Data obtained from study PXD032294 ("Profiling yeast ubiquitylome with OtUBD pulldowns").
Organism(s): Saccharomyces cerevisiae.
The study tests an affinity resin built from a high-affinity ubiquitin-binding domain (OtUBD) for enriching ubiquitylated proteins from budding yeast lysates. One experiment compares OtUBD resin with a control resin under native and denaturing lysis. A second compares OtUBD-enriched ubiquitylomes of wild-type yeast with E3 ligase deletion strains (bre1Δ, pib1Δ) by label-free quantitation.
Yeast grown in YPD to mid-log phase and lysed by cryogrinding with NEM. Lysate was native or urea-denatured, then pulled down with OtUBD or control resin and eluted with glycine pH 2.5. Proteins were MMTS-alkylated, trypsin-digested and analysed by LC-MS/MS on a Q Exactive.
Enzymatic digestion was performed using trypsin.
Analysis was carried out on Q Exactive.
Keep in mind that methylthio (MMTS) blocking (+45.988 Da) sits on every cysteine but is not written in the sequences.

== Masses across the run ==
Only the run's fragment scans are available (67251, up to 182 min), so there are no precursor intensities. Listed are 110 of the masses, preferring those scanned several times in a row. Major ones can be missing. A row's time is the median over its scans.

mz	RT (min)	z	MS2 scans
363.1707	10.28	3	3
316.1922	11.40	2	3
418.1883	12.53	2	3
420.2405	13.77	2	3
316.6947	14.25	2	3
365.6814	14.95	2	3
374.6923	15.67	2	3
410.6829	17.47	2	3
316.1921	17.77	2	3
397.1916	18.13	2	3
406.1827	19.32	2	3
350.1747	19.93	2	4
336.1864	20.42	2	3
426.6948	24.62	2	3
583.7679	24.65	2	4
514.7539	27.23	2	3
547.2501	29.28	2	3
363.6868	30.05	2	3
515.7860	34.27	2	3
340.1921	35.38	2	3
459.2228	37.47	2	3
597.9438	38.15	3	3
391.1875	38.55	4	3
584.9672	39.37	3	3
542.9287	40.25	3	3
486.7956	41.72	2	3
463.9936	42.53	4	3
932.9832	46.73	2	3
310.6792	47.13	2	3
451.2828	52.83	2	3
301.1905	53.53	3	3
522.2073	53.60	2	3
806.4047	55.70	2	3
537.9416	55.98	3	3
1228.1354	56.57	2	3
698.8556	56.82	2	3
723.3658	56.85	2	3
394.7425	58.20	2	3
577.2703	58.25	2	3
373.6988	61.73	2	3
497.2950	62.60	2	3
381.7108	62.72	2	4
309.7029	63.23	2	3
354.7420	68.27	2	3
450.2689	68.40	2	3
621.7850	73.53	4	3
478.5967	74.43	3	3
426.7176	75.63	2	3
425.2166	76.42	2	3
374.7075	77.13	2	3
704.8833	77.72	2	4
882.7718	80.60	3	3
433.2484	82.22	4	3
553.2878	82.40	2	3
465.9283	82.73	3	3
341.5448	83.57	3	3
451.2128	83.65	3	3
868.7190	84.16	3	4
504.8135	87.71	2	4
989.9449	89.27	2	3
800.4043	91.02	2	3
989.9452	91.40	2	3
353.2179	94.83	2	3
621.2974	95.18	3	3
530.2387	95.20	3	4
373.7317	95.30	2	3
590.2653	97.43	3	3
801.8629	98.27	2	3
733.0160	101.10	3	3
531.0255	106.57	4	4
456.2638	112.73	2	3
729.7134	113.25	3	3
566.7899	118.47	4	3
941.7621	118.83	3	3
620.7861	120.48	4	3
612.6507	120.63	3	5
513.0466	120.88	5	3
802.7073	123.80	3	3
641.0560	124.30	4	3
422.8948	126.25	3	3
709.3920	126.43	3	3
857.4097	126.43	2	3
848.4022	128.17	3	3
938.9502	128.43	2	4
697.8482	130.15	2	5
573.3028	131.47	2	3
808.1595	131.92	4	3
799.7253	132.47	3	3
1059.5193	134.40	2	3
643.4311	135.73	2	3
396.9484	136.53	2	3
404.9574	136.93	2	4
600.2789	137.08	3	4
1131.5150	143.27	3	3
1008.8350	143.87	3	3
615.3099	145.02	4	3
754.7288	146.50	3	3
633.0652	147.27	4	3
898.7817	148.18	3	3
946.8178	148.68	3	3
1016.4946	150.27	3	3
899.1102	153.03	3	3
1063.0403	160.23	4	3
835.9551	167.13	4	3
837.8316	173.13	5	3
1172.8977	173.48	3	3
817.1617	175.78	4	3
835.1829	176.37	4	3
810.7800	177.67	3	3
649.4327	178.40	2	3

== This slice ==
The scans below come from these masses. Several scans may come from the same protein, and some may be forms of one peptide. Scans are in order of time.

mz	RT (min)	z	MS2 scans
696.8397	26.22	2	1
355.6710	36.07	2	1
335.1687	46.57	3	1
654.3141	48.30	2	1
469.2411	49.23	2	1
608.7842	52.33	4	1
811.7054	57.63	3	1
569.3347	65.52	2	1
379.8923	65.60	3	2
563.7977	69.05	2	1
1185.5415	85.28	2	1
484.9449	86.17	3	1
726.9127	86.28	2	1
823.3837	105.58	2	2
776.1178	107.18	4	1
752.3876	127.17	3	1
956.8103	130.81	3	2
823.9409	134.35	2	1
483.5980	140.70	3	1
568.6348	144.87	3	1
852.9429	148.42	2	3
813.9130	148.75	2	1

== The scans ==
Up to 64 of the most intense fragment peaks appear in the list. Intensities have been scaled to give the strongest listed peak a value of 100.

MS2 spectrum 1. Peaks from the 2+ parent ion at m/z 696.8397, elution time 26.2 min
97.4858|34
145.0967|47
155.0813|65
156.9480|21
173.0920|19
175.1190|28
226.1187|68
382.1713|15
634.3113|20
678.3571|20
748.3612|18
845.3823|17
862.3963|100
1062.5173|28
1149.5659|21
Annotation:
a2: 145.10
b2-H2O: 155.08
b2: 173.09
b3-H2O: 226.12
y6: 634.31
y7: 748.36
y8-NH3: 845.38
y8: 862.40
y10: 1062.52
y11: 1149.57
Likeliest peptide: ATASSINNSNATNK
How sure: 0.90
From: Kinesin-like protein KIP3 (KIP3, P53086)

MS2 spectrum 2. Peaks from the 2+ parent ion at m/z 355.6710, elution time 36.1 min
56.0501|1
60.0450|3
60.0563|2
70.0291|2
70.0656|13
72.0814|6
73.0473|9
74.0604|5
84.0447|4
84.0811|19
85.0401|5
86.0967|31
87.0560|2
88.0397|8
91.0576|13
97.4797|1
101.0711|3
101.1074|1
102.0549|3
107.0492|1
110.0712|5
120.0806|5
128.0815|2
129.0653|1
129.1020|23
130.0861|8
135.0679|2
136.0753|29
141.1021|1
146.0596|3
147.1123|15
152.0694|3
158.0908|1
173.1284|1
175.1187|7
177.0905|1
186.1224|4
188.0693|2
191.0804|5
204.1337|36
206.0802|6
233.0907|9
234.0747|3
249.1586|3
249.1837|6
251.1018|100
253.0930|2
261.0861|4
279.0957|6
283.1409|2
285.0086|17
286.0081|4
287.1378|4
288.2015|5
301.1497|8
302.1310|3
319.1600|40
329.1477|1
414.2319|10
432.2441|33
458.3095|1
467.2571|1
Annotation: no ion series assigned
Likeliest peptide: no confident match

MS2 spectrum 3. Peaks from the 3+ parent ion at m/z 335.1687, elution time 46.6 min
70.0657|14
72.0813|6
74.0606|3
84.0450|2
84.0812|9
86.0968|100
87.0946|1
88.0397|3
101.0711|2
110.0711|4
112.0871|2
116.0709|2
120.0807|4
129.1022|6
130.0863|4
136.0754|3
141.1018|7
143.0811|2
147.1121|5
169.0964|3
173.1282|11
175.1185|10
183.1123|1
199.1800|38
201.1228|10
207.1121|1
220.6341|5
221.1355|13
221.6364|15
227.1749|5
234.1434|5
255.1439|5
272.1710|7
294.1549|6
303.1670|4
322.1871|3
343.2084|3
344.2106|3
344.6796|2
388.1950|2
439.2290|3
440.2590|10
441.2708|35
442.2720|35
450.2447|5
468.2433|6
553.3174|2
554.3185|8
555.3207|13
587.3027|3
Annotation:
imm T: 74.06
imm Q-NH3: 84.05
imm L/I: 86.10
a1: 88.04
imm Q: 101.07
imm H: 110.07
imm R-NH3: 112.09
imm F: 120.08
y1: 175.12
a2: 201.12
y4++: 294.15
y2: 322.19
y5++: 344.68
y6++: 388.20
int(LSTH): 439.23
y3: 450.24
y4: 587.30
Likeliest peptide: DLSTHQFR
How sure: 0.99
From: Nucleoporin NUP159 (NUP159, P40477)

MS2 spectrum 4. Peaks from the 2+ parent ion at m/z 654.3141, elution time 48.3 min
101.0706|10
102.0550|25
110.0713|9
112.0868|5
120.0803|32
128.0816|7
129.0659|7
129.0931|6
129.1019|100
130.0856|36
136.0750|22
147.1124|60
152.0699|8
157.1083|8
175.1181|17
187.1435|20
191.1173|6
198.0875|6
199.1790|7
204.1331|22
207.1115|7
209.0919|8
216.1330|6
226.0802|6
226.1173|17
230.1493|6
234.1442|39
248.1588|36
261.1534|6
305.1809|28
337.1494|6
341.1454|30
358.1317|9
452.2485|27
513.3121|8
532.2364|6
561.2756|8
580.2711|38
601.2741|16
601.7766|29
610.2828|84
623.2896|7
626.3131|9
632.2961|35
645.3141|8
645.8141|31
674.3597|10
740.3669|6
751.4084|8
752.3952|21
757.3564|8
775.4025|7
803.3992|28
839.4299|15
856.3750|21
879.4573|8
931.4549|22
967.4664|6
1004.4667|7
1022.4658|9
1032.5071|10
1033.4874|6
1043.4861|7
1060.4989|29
Annotation:
imm Q: 101.07
imm F: 120.08
y1-H2O: 129.10
y1-NH3: 130.09
y1: 147.11
b2-NH3: 209.09
y2-H2O: 216.13
b2: 226.12
y2: 234.14
y3: 305.18
b3: 341.15
y4: 452.25
p-H2O++: 645.31
y7: 752.40
y8: 839.43
b8: 856.38
y9: 967.47
Likeliest peptide: KN[Ammonia-loss]DQSSNVFASK
How sure: 0.75
From: Arrestin-related trafficking adapter 6 (ALY1, P36117), if the peptide is right

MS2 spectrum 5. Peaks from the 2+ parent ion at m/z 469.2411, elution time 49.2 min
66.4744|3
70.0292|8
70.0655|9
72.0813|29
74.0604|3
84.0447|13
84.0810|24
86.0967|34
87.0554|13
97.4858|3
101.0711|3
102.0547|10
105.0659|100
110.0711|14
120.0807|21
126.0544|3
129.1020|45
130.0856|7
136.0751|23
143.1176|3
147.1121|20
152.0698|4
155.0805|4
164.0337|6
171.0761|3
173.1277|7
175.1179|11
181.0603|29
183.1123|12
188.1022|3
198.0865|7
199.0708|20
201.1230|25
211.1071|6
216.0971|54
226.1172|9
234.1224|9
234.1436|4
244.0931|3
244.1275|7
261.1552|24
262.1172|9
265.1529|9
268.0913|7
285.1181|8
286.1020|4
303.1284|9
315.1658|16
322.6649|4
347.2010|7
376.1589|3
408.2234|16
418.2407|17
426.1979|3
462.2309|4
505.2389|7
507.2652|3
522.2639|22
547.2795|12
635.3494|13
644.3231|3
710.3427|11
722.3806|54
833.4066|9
Annotation:
imm Q-NH3: 84.04
imm K-NH3: 84.08
imm L/I: 86.10
imm N: 87.06
imm Q: 101.07
imm F: 120.08
y1-H2O: 129.10
y1-NH3: 130.09
y1: 147.11
a2: 188.10
b2-H2O: 198.09
b2-NH3: 199.07
b2: 216.10
y2-NH3: 244.13
y2: 261.16
b3-H2O: 285.12
b3-NH3: 286.10
b3: 303.13
int(SLN): 315.17
int(NFN): 376.16
y3: 408.22
int(SLNF): 462.23
y4-NH3: 505.24
y4: 522.26
y5: 635.35
y6: 722.38
y7-NH3: 833.41
Likeliest peptide: SQSLNFNK
How sure: 0.99
From: Arrestin-related trafficking adapter 6 (ALY1, P36117)

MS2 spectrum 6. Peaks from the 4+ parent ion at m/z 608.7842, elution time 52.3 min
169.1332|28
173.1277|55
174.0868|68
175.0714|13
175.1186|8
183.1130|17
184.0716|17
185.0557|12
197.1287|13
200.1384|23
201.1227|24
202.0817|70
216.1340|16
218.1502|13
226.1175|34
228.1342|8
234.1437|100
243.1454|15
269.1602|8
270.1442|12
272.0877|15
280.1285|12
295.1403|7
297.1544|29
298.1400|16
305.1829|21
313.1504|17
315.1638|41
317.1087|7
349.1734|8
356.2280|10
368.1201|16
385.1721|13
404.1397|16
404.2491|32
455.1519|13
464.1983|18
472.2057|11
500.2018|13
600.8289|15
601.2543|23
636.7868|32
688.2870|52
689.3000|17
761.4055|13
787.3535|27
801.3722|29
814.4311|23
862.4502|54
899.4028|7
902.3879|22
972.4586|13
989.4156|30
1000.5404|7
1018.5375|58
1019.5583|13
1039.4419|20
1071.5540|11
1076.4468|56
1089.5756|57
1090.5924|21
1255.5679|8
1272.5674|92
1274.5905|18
Annotation:
int(PV-CO): 169.13
int(SL-CO): 173.13
a2: 174.09
int(SS): 175.07
int(SL-H2O): 183.11
b2-H2O: 184.07
b2-NH3: 185.06
int(PV): 197.13
int(SL): 201.12
b2: 202.08
y2-H2O: 216.13
int(NL): 228.13
y2: 234.14
int(NK): 243.15
b3-H2O: 297.15
b3-NH3: 298.14
b3: 315.16
int(SDN): 317.11
y3: 349.17
int(HDD): 368.12
b4-NH3: 385.17
int(SSDN): 404.14
int(SHDD): 455.15
y4: 464.20
b5-NH3: 472.21
y5: 601.25
y12++: 636.79
y6: 688.29
y7: 787.35
y15++: 801.37
y8: 902.39
y18++: 972.46
y9: 989.42
y10: 1076.45
y12: 1272.57
Likeliest peptide: NSLSSDNLSNKPVSSDVSHDDSK
How sure: 0.99
From: Arrestin-related trafficking adapter 6 (ALY1, P36117)
Probable co-eluting peptide: KAGVTIEDVSAK (2+), giving b2 200.14, y2 218.15, y3 305.18, b4 356.23, y4 404.25, y7 761.41, b8 814.43, y8 862.45, y10 1018.54, y11 1089.58

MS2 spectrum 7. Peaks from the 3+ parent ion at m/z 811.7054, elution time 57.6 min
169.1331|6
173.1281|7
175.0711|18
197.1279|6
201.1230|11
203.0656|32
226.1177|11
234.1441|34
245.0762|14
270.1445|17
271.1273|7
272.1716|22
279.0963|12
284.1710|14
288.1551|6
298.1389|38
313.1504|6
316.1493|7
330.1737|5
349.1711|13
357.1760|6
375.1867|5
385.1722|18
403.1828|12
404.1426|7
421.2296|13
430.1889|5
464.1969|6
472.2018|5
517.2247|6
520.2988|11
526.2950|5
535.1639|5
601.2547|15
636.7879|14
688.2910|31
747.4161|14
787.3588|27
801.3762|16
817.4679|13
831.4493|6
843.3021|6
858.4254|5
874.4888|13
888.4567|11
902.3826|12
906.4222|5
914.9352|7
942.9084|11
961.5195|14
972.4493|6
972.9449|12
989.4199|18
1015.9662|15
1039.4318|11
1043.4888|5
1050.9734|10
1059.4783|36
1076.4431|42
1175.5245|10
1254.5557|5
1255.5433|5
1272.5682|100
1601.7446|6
Compared with scan 6, this peptide measures about 0.99 Da heavier. Recurring here: scan 6's y7, y8, y9, y10, y12, y12++, y15++ and y18++. Shifted by that mass: scan 6's b2 to 203.07, b3 to 316.15.
Annotation:
int(PV-CO): 169.13
int(SL-CO): 173.13
a2: 175.07
int(PV): 197.13
int(SL): 201.12
b2: 203.07
y2: 234.14
a3: 288.16
b3-H2O: 298.14
b3: 316.15
y3: 349.17
a4: 375.19
b4-H2O: 385.17
b4: 403.18
int(SSDN): 404.14
y4: 464.20
b5-H2O: 472.20
y5: 601.25
y12++: 636.79
y6: 688.29
y7: 787.36
y15++: 801.38
y8: 902.38
y17-NH3++: 906.42
y17++: 914.94
y18++: 972.45
y18++ iso1: 972.94
y9: 989.42
y19++: 1015.97
y20-NH3++: 1050.97
y20++: 1059.48
y10: 1076.44
y11: 1175.52
y12-H2O: 1254.56
y12-NH3: 1255.54
y12: 1272.57
y15: 1601.74
Likeliest peptide: N[Deamidated]SLSSDNLSNKPVSSDVSHDDSK
How sure: 0.98
From: Arrestin-related trafficking adapter 6 (ALY1, P36117)

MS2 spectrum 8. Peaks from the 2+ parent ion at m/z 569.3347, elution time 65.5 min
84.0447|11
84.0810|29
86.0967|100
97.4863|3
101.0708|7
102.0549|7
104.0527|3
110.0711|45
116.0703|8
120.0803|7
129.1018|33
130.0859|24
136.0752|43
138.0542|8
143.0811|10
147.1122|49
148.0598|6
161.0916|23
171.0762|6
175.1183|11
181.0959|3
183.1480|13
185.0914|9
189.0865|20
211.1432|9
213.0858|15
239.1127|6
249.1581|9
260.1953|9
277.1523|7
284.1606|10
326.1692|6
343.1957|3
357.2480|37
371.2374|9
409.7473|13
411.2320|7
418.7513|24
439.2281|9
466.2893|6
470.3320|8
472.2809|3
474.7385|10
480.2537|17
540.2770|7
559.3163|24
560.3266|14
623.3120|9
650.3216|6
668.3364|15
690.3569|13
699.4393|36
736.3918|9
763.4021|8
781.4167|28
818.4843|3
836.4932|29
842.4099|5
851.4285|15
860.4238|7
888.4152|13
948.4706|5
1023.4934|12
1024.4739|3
Annotation:
imm Q-NH3: 84.04
imm K-NH3: 84.08
imm L/I: 86.10
imm Q: 101.07
imm H: 110.07
y1-H2O: 129.10
y1-NH3: 130.09
y1: 147.11
a2: 161.09
b2-H2O: 171.08
int(LP-CO): 183.15
b2: 189.09
int(LP): 211.14
int(HT): 239.11
y2: 260.20
b3-H2O: 284.16
int(TQL): 343.20
y3: 357.25
y7-H2O++: 409.75
a4: 411.23
y7++: 418.75
b4: 439.23
y8-H2O++: 466.29
y4: 470.33
int(IHTQ): 480.25
b5: 540.28
p-H2O++: 560.33
b6-H2O: 650.32
b6: 668.34
y6: 699.44
b7-H2O: 763.40
b7: 781.42
y7-H2O: 818.48
y7: 836.49
Likeliest peptide: STIHTQLPIK
How sure: 0.99
From: Arrestin-related trafficking adapter 6 (ALY1, P36117)

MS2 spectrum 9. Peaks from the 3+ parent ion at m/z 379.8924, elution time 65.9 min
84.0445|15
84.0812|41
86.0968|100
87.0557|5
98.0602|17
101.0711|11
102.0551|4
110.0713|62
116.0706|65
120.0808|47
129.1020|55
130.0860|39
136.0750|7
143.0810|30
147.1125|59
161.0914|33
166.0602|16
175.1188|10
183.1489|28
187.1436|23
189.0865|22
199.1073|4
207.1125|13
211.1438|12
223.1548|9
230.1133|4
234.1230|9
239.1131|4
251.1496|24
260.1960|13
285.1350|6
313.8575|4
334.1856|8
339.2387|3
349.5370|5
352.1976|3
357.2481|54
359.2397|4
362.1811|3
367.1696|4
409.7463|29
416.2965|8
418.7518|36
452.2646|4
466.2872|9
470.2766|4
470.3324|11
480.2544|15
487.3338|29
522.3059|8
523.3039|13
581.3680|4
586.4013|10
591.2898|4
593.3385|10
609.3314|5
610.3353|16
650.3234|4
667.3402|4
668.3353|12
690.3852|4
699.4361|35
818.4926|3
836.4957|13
The same neutral mass as scan 8, in a different charge state and at about the same time. The peaks in common include that scan's b6, y1, y2, y3, y4, y6, y7 and y7++.
Annotation:
imm Q-NH3: 84.04
imm K-NH3: 84.08
imm L/I: 86.10
imm Q: 101.07
imm H: 110.07
y1-H2O: 129.10
y1-NH3: 130.09
y1: 147.11
a2: 161.09
int(LP-CO): 183.15
b2: 189.09
int(LP): 211.14
int(IH-CO): 223.15
int(TQ): 230.11
int(HT): 239.11
int(IH): 251.15
y2: 260.20
int(TIH-H2O): 334.19
y3-H2O: 339.24
int(TIH): 352.20
y3: 357.25
int(HTQ): 367.17
y7-H2O++: 409.75
y7++: 418.75
y8-H2O++: 466.29
y4: 470.33
int(IHTQ): 480.25
y5-NH3: 581.37
b6-H2O: 650.32
b6: 668.34
y6: 699.44
y7-H2O: 818.49
y7: 836.50
Likeliest peptide: STIHTQLPIK
How sure: 0.99
From: Arrestin-related trafficking adapter 6 (ALY1, P36117)

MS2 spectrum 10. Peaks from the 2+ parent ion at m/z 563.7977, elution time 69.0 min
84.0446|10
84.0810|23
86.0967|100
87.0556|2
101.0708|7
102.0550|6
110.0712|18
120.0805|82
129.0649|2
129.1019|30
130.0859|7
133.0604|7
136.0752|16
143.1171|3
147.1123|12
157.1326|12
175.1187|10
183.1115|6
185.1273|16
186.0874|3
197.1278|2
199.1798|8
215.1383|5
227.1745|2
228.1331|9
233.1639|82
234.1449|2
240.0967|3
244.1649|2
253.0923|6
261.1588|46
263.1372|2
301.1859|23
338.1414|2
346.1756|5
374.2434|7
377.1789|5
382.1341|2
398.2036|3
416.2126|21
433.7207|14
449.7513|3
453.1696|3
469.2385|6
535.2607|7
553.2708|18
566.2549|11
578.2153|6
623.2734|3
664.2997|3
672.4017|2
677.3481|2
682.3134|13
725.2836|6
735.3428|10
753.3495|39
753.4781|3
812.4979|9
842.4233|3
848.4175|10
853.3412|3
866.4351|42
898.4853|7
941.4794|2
Annotation:
imm E-H2O: 84.04
imm K-NH3: 84.08
imm L/I: 86.10
imm E: 102.06
imm H: 110.07
imm F: 120.08
y1-H2O: 129.10
y1-NH3: 130.09
y1: 147.11
int(LA-CO): 157.13
int(LA): 185.13
int(LL-CO): 199.18
int(LL): 227.17
a2: 233.16
y2: 244.16
int(HN[Deamidated]): 253.09
b2: 261.16
y3: 301.19
b3: 374.24
y7++: 377.18
int(EHN[Deamidated]): 382.13
y4-H2O: 398.20
y4: 416.21
y8++: 433.72
int(AEHN[Deamidated]): 453.17
y5: 553.27
y6-H2O: 664.30
y6: 682.31
y7-H2O: 735.34
y7: 753.35
y8-H2O: 848.42
y8: 866.44
Likeliest peptide: FLLAEHN[Deamidated]GPK
How sure: 0.99
From: Arrestin-related trafficking adapter 6 (ALY1, P36117)

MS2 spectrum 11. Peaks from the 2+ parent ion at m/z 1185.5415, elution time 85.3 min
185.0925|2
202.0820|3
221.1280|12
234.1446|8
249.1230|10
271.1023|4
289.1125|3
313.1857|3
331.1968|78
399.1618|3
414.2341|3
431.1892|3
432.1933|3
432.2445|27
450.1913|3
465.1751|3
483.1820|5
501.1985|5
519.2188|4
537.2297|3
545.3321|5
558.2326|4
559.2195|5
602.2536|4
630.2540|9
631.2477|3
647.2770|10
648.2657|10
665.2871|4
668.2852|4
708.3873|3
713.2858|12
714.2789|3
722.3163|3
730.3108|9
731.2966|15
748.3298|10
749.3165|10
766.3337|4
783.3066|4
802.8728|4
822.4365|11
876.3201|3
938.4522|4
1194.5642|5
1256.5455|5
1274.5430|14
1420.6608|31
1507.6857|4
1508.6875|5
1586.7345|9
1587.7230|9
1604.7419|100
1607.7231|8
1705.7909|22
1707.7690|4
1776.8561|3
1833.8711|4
Annotation:
int(PS): 185.09
int(SN): 202.08
a2: 221.13
y2: 234.14
b2: 249.12
int(SNS-H2O): 271.10
int(SNS): 289.11
y3-H2O: 313.19
y3: 331.20
y4-H2O: 414.23
b4-H2O: 432.19
y4: 432.24
b4: 450.19
b5-H2O: 519.22
b5: 537.23
y5: 545.33
b7-H2O: 647.28
b7-NH3: 648.27
b7: 665.29
int(PSPEQE): 668.29
y6: 708.39
b8-H2O: 748.33
b8-NH3: 749.32
b8: 766.33
y14++: 802.87
y7: 822.44
y10: 1194.56
y12: 1420.66
y13: 1507.69
y13 iso1: 1508.69
y14-H2O: 1586.73
y14-NH3: 1587.72
y14: 1604.74
y15: 1705.79
y17: 1833.87
Likeliest peptide: TFSNSGATPSPEQEDNYLTPSK
How sure: 0.99
From: Arrestin-related trafficking adapter 6 (ALY1, P36117)

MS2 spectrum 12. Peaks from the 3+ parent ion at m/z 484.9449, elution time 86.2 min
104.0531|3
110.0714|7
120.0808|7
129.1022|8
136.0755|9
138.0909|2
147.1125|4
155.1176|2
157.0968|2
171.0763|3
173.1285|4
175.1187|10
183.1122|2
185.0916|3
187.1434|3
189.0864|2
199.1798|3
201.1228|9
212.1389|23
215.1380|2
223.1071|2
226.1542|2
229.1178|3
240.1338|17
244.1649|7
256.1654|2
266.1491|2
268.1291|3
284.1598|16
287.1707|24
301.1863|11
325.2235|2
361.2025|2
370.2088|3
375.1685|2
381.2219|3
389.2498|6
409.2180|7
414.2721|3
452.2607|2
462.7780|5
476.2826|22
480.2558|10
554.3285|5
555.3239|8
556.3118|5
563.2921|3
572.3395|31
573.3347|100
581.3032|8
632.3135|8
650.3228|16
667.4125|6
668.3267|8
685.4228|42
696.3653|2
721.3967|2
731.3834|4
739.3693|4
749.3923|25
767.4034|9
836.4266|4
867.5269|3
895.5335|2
Annotation:
imm H: 110.07
int(PS-CO): 157.10
int(TS-H2O): 171.08
int(SL-CO): 173.13
y1: 175.12
int(SL-H2O): 183.11
int(PS): 185.09
int(TI-CO): 187.14
int(TS): 189.09
int(SL): 201.12
int(TI): 215.14
a3: 244.16
y5++: 287.17
a4: 381.22
y3: 389.25
b4: 409.22
a5: 452.26
y4: 476.28
b5: 480.26
y5-H2O: 555.32
y5-NH3: 556.31
b6-H2O: 563.29
y5: 573.33
b6: 581.30
b7-H2O: 650.32
b8-H2O: 749.39
b8: 767.40
Likeliest peptide: ASLHATSVLPSTIR
How sure: 0.99
From: Arrestin-related trafficking adapter 6 (ALY1, P36117)

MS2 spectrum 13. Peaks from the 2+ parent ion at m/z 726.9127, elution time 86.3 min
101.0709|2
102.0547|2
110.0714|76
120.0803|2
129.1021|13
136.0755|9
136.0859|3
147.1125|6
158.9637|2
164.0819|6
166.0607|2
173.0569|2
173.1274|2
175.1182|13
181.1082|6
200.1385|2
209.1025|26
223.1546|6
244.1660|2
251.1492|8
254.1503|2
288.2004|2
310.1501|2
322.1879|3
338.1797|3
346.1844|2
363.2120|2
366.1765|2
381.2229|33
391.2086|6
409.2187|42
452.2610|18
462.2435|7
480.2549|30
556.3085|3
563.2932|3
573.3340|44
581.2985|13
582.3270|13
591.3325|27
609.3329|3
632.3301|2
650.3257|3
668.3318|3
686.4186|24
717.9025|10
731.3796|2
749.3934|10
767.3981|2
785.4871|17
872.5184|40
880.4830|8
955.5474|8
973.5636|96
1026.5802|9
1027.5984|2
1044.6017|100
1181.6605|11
Same neutral mass as scan 12, in a different charge state and at about the same time. Shared peaks include scan 12's b4, b5, b6, b8, y1 and y5.
Annotation:
imm H: 110.07
y1: 175.12
int(HA-CO): 181.11
int(HA): 209.10
int(LH-CO): 223.15
a3: 244.17
int(LH): 251.15
b3-H2O: 254.15
y2: 288.20
int(HAT): 310.15
int(LHA): 322.19
int(SLH): 338.18
a4: 381.22
b4-H2O: 391.21
b4: 409.22
a5: 452.26
b5-H2O: 462.24
b5: 480.25
y5-NH3: 556.31
b6-H2O: 563.29
y5: 573.33
b6: 581.30
y11-H2O++: 582.33
y11++: 591.33
b7-H2O: 650.33
b7: 668.33
y6: 686.42
p-H2O++: 717.90
b8-H2O: 749.39
b8: 767.40
y7: 785.49
y8: 872.52
b9: 880.48
y9-H2O: 955.55
y9: 973.56
y10-H2O: 1026.58
y10: 1044.60
y11: 1181.66
Likeliest peptide: ASLHATSVLPSTIR
How sure: 0.99
From: Arrestin-related trafficking adapter 6 (ALY1, P36117)

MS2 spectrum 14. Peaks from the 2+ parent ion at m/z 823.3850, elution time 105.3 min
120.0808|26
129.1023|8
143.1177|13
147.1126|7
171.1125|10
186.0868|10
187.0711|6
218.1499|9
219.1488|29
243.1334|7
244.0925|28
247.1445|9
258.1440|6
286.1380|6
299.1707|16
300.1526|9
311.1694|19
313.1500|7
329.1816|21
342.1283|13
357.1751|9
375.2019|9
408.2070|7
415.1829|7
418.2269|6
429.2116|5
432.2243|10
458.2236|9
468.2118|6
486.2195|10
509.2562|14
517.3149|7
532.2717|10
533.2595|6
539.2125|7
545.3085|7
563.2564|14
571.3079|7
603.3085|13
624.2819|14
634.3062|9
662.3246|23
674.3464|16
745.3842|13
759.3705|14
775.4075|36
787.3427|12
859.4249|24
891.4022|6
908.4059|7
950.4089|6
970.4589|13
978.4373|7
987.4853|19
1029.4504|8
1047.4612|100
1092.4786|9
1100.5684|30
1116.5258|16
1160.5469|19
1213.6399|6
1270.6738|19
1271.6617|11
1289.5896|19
Annotation:
y1-H2O: 129.10
y1: 147.11
b2: 187.07
b3: 244.09
int(DGI): 286.14
int(GIE): 300.15
a4: 329.18
b4: 357.18
y4: 408.21
int(DGIE): 415.18
a5: 458.22
b5-H2O: 468.21
b5: 486.22
y5: 509.26
int(PYYD): 539.21
y6: 624.28
y7: 787.34
b8: 859.42
y8: 950.41
y9-H2O: 1029.45
y9: 1047.46
y10: 1160.55
y11: 1289.59
Likeliest peptide: ADGIELPYYDTSSSK
How sure: 0.99
From: Arrestin-related trafficking adapter 6 (ALY1, P36117)

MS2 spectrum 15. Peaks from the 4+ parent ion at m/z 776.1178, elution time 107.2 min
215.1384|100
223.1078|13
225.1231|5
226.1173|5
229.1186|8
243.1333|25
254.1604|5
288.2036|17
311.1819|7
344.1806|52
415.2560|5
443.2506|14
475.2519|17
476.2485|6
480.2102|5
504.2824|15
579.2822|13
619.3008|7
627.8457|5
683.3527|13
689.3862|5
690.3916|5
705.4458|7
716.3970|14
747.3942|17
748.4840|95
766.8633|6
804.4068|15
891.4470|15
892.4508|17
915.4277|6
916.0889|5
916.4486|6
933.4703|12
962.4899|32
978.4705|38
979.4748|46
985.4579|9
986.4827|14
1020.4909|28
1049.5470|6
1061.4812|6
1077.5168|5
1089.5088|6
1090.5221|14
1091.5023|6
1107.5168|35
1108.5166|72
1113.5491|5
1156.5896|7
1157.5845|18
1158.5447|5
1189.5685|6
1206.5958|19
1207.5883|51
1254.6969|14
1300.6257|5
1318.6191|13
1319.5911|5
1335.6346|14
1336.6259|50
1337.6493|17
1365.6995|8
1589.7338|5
Annotation:
a2: 215.14
b2-H2O: 225.12
b2: 243.13
y2: 288.20
a4: 415.26
b4: 443.25
y4: 504.28
y10++: 579.28
y5: 619.30
y8-NH3: 916.45
y8: 933.47
y9: 1020.49
Likeliest peptide: EIISGTSETHSSNNPFEIHSSNIDSELR as its M+1 isotope
How sure: 0.85
From: Inorganic phosphate transporter PHO87 (PHO87, P25360)

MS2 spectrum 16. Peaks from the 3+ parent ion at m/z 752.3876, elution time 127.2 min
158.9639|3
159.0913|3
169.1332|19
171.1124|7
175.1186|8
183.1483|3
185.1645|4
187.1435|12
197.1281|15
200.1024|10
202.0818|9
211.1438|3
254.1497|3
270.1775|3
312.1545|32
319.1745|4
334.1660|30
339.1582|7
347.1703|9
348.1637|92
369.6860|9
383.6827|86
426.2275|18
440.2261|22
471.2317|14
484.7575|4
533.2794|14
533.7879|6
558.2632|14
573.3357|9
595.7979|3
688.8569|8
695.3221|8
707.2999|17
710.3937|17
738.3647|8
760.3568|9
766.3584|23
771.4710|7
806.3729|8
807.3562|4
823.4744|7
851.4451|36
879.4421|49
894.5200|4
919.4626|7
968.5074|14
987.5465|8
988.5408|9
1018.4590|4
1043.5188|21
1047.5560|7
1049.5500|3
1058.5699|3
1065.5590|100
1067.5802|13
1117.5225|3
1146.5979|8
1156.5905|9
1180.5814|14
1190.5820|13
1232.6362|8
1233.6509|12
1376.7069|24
Annotation:
int(PV-CO): 169.13
int(IP-CO): 183.15
int(PV): 197.13
int(GAA): 200.10
int(IP): 211.14
int(PVD): 312.15
b7-H2O++: 339.16
b7++: 348.16
b8++: 383.68
b9++: 440.23
b5: 471.23
y8++: 484.76
y9++: 533.28
b6: 558.26
b12++: 595.80
y12++: 688.86
b7: 695.32
int(PPSYFD): 707.30
a8: 738.36
b8: 766.36
a9: 851.45
b9: 879.44
y8: 968.51
y9-H2O: 1047.56
y9: 1065.56
y10: 1180.58
b12: 1190.58
y12: 1376.71
Likeliest peptide: RGAADSHAIPVDPPSYFDVLK
How sure: 0.90
From: Arrestin-related trafficking adapter 6 (ALY1, P36117)

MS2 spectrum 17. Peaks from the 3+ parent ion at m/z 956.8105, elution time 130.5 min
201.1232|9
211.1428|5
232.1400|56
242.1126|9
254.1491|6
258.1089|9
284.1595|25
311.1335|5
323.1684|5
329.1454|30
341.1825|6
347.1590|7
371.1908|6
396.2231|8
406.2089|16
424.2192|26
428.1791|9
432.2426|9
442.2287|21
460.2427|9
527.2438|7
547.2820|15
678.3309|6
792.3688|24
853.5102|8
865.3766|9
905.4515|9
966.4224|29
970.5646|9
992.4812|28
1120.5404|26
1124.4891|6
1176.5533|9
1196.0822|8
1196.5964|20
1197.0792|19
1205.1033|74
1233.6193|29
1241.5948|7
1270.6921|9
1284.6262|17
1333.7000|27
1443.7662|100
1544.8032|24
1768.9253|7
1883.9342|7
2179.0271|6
Annotation:
b2: 201.12
int(PI): 211.14
y2: 232.14
b3-H2O: 284.16
int(STSA): 347.16
b4-H2O: 371.19
int(PSEN): 428.18
a5: 432.24
b5-H2O: 442.23
b5: 460.24
int(PSENV): 527.24
y5: 547.28
y6: 678.33
y7: 792.37
y8: 905.45
y9: 992.48
y10: 1120.54
b23-H2O++: 1196.08
b23-NH3++: 1196.60
b23++: 1205.10
y11: 1233.62
y13: 1443.77
y14: 1544.80
y16: 1768.93
Likeliest peptide: LSTSAPSENVNSHTPILQSLNMSLDGR
How sure: 0.99
From: Arrestin-related trafficking adapter 6 (ALY1, P36117)

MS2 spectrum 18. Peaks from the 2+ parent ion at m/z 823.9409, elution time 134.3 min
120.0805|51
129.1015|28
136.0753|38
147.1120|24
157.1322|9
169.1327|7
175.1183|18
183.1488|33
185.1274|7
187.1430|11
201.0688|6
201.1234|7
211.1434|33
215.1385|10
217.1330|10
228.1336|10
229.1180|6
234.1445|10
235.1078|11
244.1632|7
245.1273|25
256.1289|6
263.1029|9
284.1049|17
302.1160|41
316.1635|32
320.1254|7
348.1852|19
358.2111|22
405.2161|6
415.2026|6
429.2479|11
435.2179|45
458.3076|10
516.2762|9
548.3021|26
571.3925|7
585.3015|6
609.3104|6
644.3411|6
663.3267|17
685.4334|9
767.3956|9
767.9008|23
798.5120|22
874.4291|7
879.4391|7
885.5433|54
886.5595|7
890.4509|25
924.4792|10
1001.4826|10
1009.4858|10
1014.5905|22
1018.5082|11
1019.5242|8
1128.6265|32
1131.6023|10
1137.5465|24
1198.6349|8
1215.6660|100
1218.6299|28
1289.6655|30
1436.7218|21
Annotation:
imm F: 120.08
y1-H2O: 129.10
y1: 147.11
a2: 183.15
b2: 211.14
y2: 234.14
int(PFA): 316.16
y3: 348.19
b3: 358.21
b4: 429.25
y4: 435.22
b5: 516.28
y5: 548.30
int(PFASLQ): 644.34
y6: 663.33
y14++: 767.40
y8: 890.45
y9-NH3: 1001.48
y9: 1018.51
y10: 1131.60
y11: 1218.63
y12: 1289.67
y13: 1436.72
Likeliest peptide: LPFASLQNLDISNSK
How sure: 0.99
From: Nucleoporin NUP159 (NUP159, P40477)

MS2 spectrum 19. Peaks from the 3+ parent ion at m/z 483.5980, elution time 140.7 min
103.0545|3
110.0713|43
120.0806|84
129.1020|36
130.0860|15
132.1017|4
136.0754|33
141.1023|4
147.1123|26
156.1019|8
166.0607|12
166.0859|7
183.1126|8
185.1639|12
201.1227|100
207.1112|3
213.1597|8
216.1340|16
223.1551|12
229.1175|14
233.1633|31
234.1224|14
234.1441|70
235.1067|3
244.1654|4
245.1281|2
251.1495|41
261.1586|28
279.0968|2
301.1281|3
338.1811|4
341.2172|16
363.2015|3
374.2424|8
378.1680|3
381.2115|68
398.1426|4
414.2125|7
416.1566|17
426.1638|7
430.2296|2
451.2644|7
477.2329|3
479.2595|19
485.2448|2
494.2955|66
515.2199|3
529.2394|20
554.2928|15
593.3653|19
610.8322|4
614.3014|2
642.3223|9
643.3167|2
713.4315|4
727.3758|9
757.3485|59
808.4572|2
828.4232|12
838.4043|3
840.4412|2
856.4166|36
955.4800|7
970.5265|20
Annotation:
imm H: 110.07
imm F: 120.08
y1-H2O: 129.10
y1-NH3: 130.09
imm Y: 136.08
y1: 147.11
int(VI-CO): 185.16
a2: 201.12
int(FS-CO): 207.11
int(VI): 213.16
y2-H2O: 216.13
int(LH-CO): 223.16
b2: 229.12
int(IF-CO): 233.16
y2: 234.14
int(FS): 235.11
int(LH): 251.15
int(IF): 261.16
int(YD): 279.10
int(HY): 301.13
y3-H2O: 363.20
y3: 381.21
int(LHY): 414.21
int(HYD): 416.16
a4: 451.26
int(YDVV): 477.23
b4: 479.26
y4: 494.30
int(HYDV): 515.22
int(LHYD): 529.24
y9++: 554.29
y5: 593.37
y10++: 610.83
b5: 642.32
b6: 757.35
a7: 828.42
b7-H2O: 838.40
b7: 856.42
b8: 955.48
y8: 970.53
Likeliest peptide: DLLHYDVVIFSK
How sure: 0.99
From: Arrestin-related trafficking adapter 6 (ALY1, P36117)

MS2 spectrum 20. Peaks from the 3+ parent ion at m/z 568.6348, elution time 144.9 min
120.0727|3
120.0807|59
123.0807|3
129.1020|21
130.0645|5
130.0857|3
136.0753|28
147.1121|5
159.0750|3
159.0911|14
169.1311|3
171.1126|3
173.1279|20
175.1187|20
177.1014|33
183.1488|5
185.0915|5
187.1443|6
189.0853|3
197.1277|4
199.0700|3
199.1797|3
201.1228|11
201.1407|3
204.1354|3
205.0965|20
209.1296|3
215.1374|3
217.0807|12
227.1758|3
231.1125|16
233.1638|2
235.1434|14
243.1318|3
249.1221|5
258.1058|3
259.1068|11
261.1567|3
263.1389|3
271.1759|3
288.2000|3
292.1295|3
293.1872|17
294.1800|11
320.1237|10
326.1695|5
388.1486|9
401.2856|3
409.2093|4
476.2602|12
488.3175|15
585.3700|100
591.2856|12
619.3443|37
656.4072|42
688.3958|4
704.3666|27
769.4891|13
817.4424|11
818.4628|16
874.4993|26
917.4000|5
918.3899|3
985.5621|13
Annotation:
imm F: 120.08
int(GL): 171.11
int(LS-CO): 173.13
y1: 175.12
a2: 177.10
int(PS): 185.09
int(SE-CO): 189.09
int(SE-H2O): 199.07
int(IL-CO): 199.18
int(LS): 201.12
b2: 205.10
int(EI-CO): 215.14
int(SE): 217.08
int(IL): 227.18
int(EI): 243.13
y2-NH3: 271.18
y2: 288.20
y5++: 293.19
y3: 401.29
y4: 488.32
y5: 585.37
y6: 656.41
y7: 769.49
b9-H2O: 917.40
y9: 985.56
Likeliest peptide: GFETNGLSEIAPSILR
How sure: 0.99
From: Arrestin-related trafficking adapter 6 (ALY1, P36117)

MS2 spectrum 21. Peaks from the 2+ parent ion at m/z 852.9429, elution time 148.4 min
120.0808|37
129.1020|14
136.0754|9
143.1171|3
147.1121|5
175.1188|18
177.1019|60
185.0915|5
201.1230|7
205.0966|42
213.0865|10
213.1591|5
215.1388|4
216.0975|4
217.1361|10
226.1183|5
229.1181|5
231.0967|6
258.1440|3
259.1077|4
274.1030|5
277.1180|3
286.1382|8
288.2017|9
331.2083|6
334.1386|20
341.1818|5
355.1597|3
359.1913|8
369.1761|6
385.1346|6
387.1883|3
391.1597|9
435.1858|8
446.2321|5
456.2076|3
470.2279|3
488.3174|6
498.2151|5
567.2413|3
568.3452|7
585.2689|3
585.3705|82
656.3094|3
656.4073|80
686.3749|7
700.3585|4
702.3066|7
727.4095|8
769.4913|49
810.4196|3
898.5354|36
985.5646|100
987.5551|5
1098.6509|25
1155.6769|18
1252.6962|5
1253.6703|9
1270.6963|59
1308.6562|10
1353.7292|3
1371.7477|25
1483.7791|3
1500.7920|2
Relative to scan 20, this peptide measures about 0.99 Da heavier. The peaks in common include that scan's b2, y1, y2, y4, y5, y6, y7 and y9.
Annotation:
imm F: 120.08
y1: 175.12
a2: 177.10
int(PS): 185.09
int(LS): 201.12
b2: 205.10
int(ET-H2O): 213.09
int(ET): 231.10
int(GLS): 258.14
int(FE-H2O): 259.11
int(TN[Deamidated]G): 274.10
int(FE): 277.12
int(N[Deamidated]GL): 286.14
y2: 288.20
b3: 334.14
int(TN[Deamidated]GL): 387.19
b4: 435.19
y4: 488.32
y5-NH3: 568.35
y5: 585.37
y6: 656.41
y13++: 686.37
b7-H2O: 702.31
y7: 769.49
y8: 898.54
y9: 985.56
y10: 1098.65
y11: 1155.68
y12-H2O: 1252.70
y12-NH3: 1253.67
y12: 1270.70
y13-H2O: 1353.73
y13: 1371.75
y14: 1500.79
Likeliest peptide: GFETN[Deamidated]GLSEIAPSILR
How sure: 0.99
From: Arrestin-related trafficking adapter 6 (ALY1, P36117)

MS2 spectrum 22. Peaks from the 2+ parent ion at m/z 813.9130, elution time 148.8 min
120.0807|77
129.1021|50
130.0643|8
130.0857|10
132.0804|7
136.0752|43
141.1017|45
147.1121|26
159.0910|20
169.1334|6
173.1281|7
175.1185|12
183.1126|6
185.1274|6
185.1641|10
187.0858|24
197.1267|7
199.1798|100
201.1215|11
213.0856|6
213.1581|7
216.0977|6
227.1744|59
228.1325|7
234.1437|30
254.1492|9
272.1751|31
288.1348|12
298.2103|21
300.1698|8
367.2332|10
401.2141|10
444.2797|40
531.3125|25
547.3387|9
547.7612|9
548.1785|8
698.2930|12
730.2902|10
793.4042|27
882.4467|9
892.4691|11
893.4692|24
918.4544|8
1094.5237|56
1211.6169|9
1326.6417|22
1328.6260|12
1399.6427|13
Annotation:
imm F: 120.08
y1-H2O: 129.10
y1-NH3: 130.09
y1: 147.11
int(VT-CO): 173.13
int(VT-H2O): 183.11
int(IA): 185.13
a2: 199.18
int(VT): 201.12
int(PD): 213.09
b2: 227.17
y2: 234.14
b3: 298.21
y7++: 367.23
y5: 547.34
y10++: 547.76
int(PDCSV): 548.18
y8: 882.45
y10: 1094.52
y12: 1328.63
y13: 1399.64
Likeliest peptide: IIASFPDCSVVTISK as its M+1 isotope
How sure: 0.90
From: Peroxisomal ATPase PEX6 (PEX6, P33760)

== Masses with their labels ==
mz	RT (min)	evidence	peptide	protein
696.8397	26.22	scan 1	ATASSINNSNATNK	KIP3
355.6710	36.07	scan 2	unassigned	-
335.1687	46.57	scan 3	DLSTHQFR	NUP159
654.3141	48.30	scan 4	KN[Ammonia-loss]DQSSNVFASK (uncertain)	ALY1, if the peptide is right
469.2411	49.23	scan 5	SQSLNFNK	ALY1
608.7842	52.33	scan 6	NSLSSDNLSNKPVSSDVSHDDSK	ALY1
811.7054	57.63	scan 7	N[Deamidated]SLSSDNLSNKPVSSDVSHDDSK	ALY1
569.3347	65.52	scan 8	STIHTQLPIK	ALY1
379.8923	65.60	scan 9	STIHTQLPIK	ALY1
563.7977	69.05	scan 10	FLLAEHN[Deamidated]GPK	ALY1
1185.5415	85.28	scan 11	TFSNSGATPSPEQEDNYLTPSK	ALY1
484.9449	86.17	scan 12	ASLHATSVLPSTIR	ALY1
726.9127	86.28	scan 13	ASLHATSVLPSTIR	ALY1
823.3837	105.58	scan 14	ADGIELPYYDTSSSK	ALY1
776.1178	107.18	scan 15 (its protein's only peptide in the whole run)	EIISGTSETHSSNNPFEIHSSNIDSELR as its M+1 isotope	PHO87 (rests on one peptide)
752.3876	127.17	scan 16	RGAADSHAIPVDPPSYFDVLK	ALY1
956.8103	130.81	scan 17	LSTSAPSENVNSHTPILQSLNMSLDGR	ALY1
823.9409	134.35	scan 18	LPFASLQNLDISNSK	NUP159
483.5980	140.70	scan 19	DLLHYDVVIFSK	ALY1
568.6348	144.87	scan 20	GFETNGLSEIAPSILR	ALY1
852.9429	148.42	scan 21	GFETN[Deamidated]GLSEIAPSILR	ALY1
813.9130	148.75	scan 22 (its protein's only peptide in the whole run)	IIASFPDCSVVTISK as its M+1 isotope	PEX6 (rests on one peptide)

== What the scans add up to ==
- Scans 3 and 18: 2 peptides of Nucleoporin NUP159 (NUP159, P40477). These scans cover residues 34-48 and 1333-1340 of its 1460 residues.
- Scans 5, 6, 7, 8, 9, 10, 11, 12, 13, 14, 16, 17, 19, 20 and 21: 11 peptides of Arrestin-related trafficking adapter 6 (ALY1, P36117). These scans cover residues 51-66, 181-203, 243-264, 316-325, 349-360, 415-424, 671-706, 754-780, 785-798 and 822-829 of its 915 residues. Scan 4 may belong here too.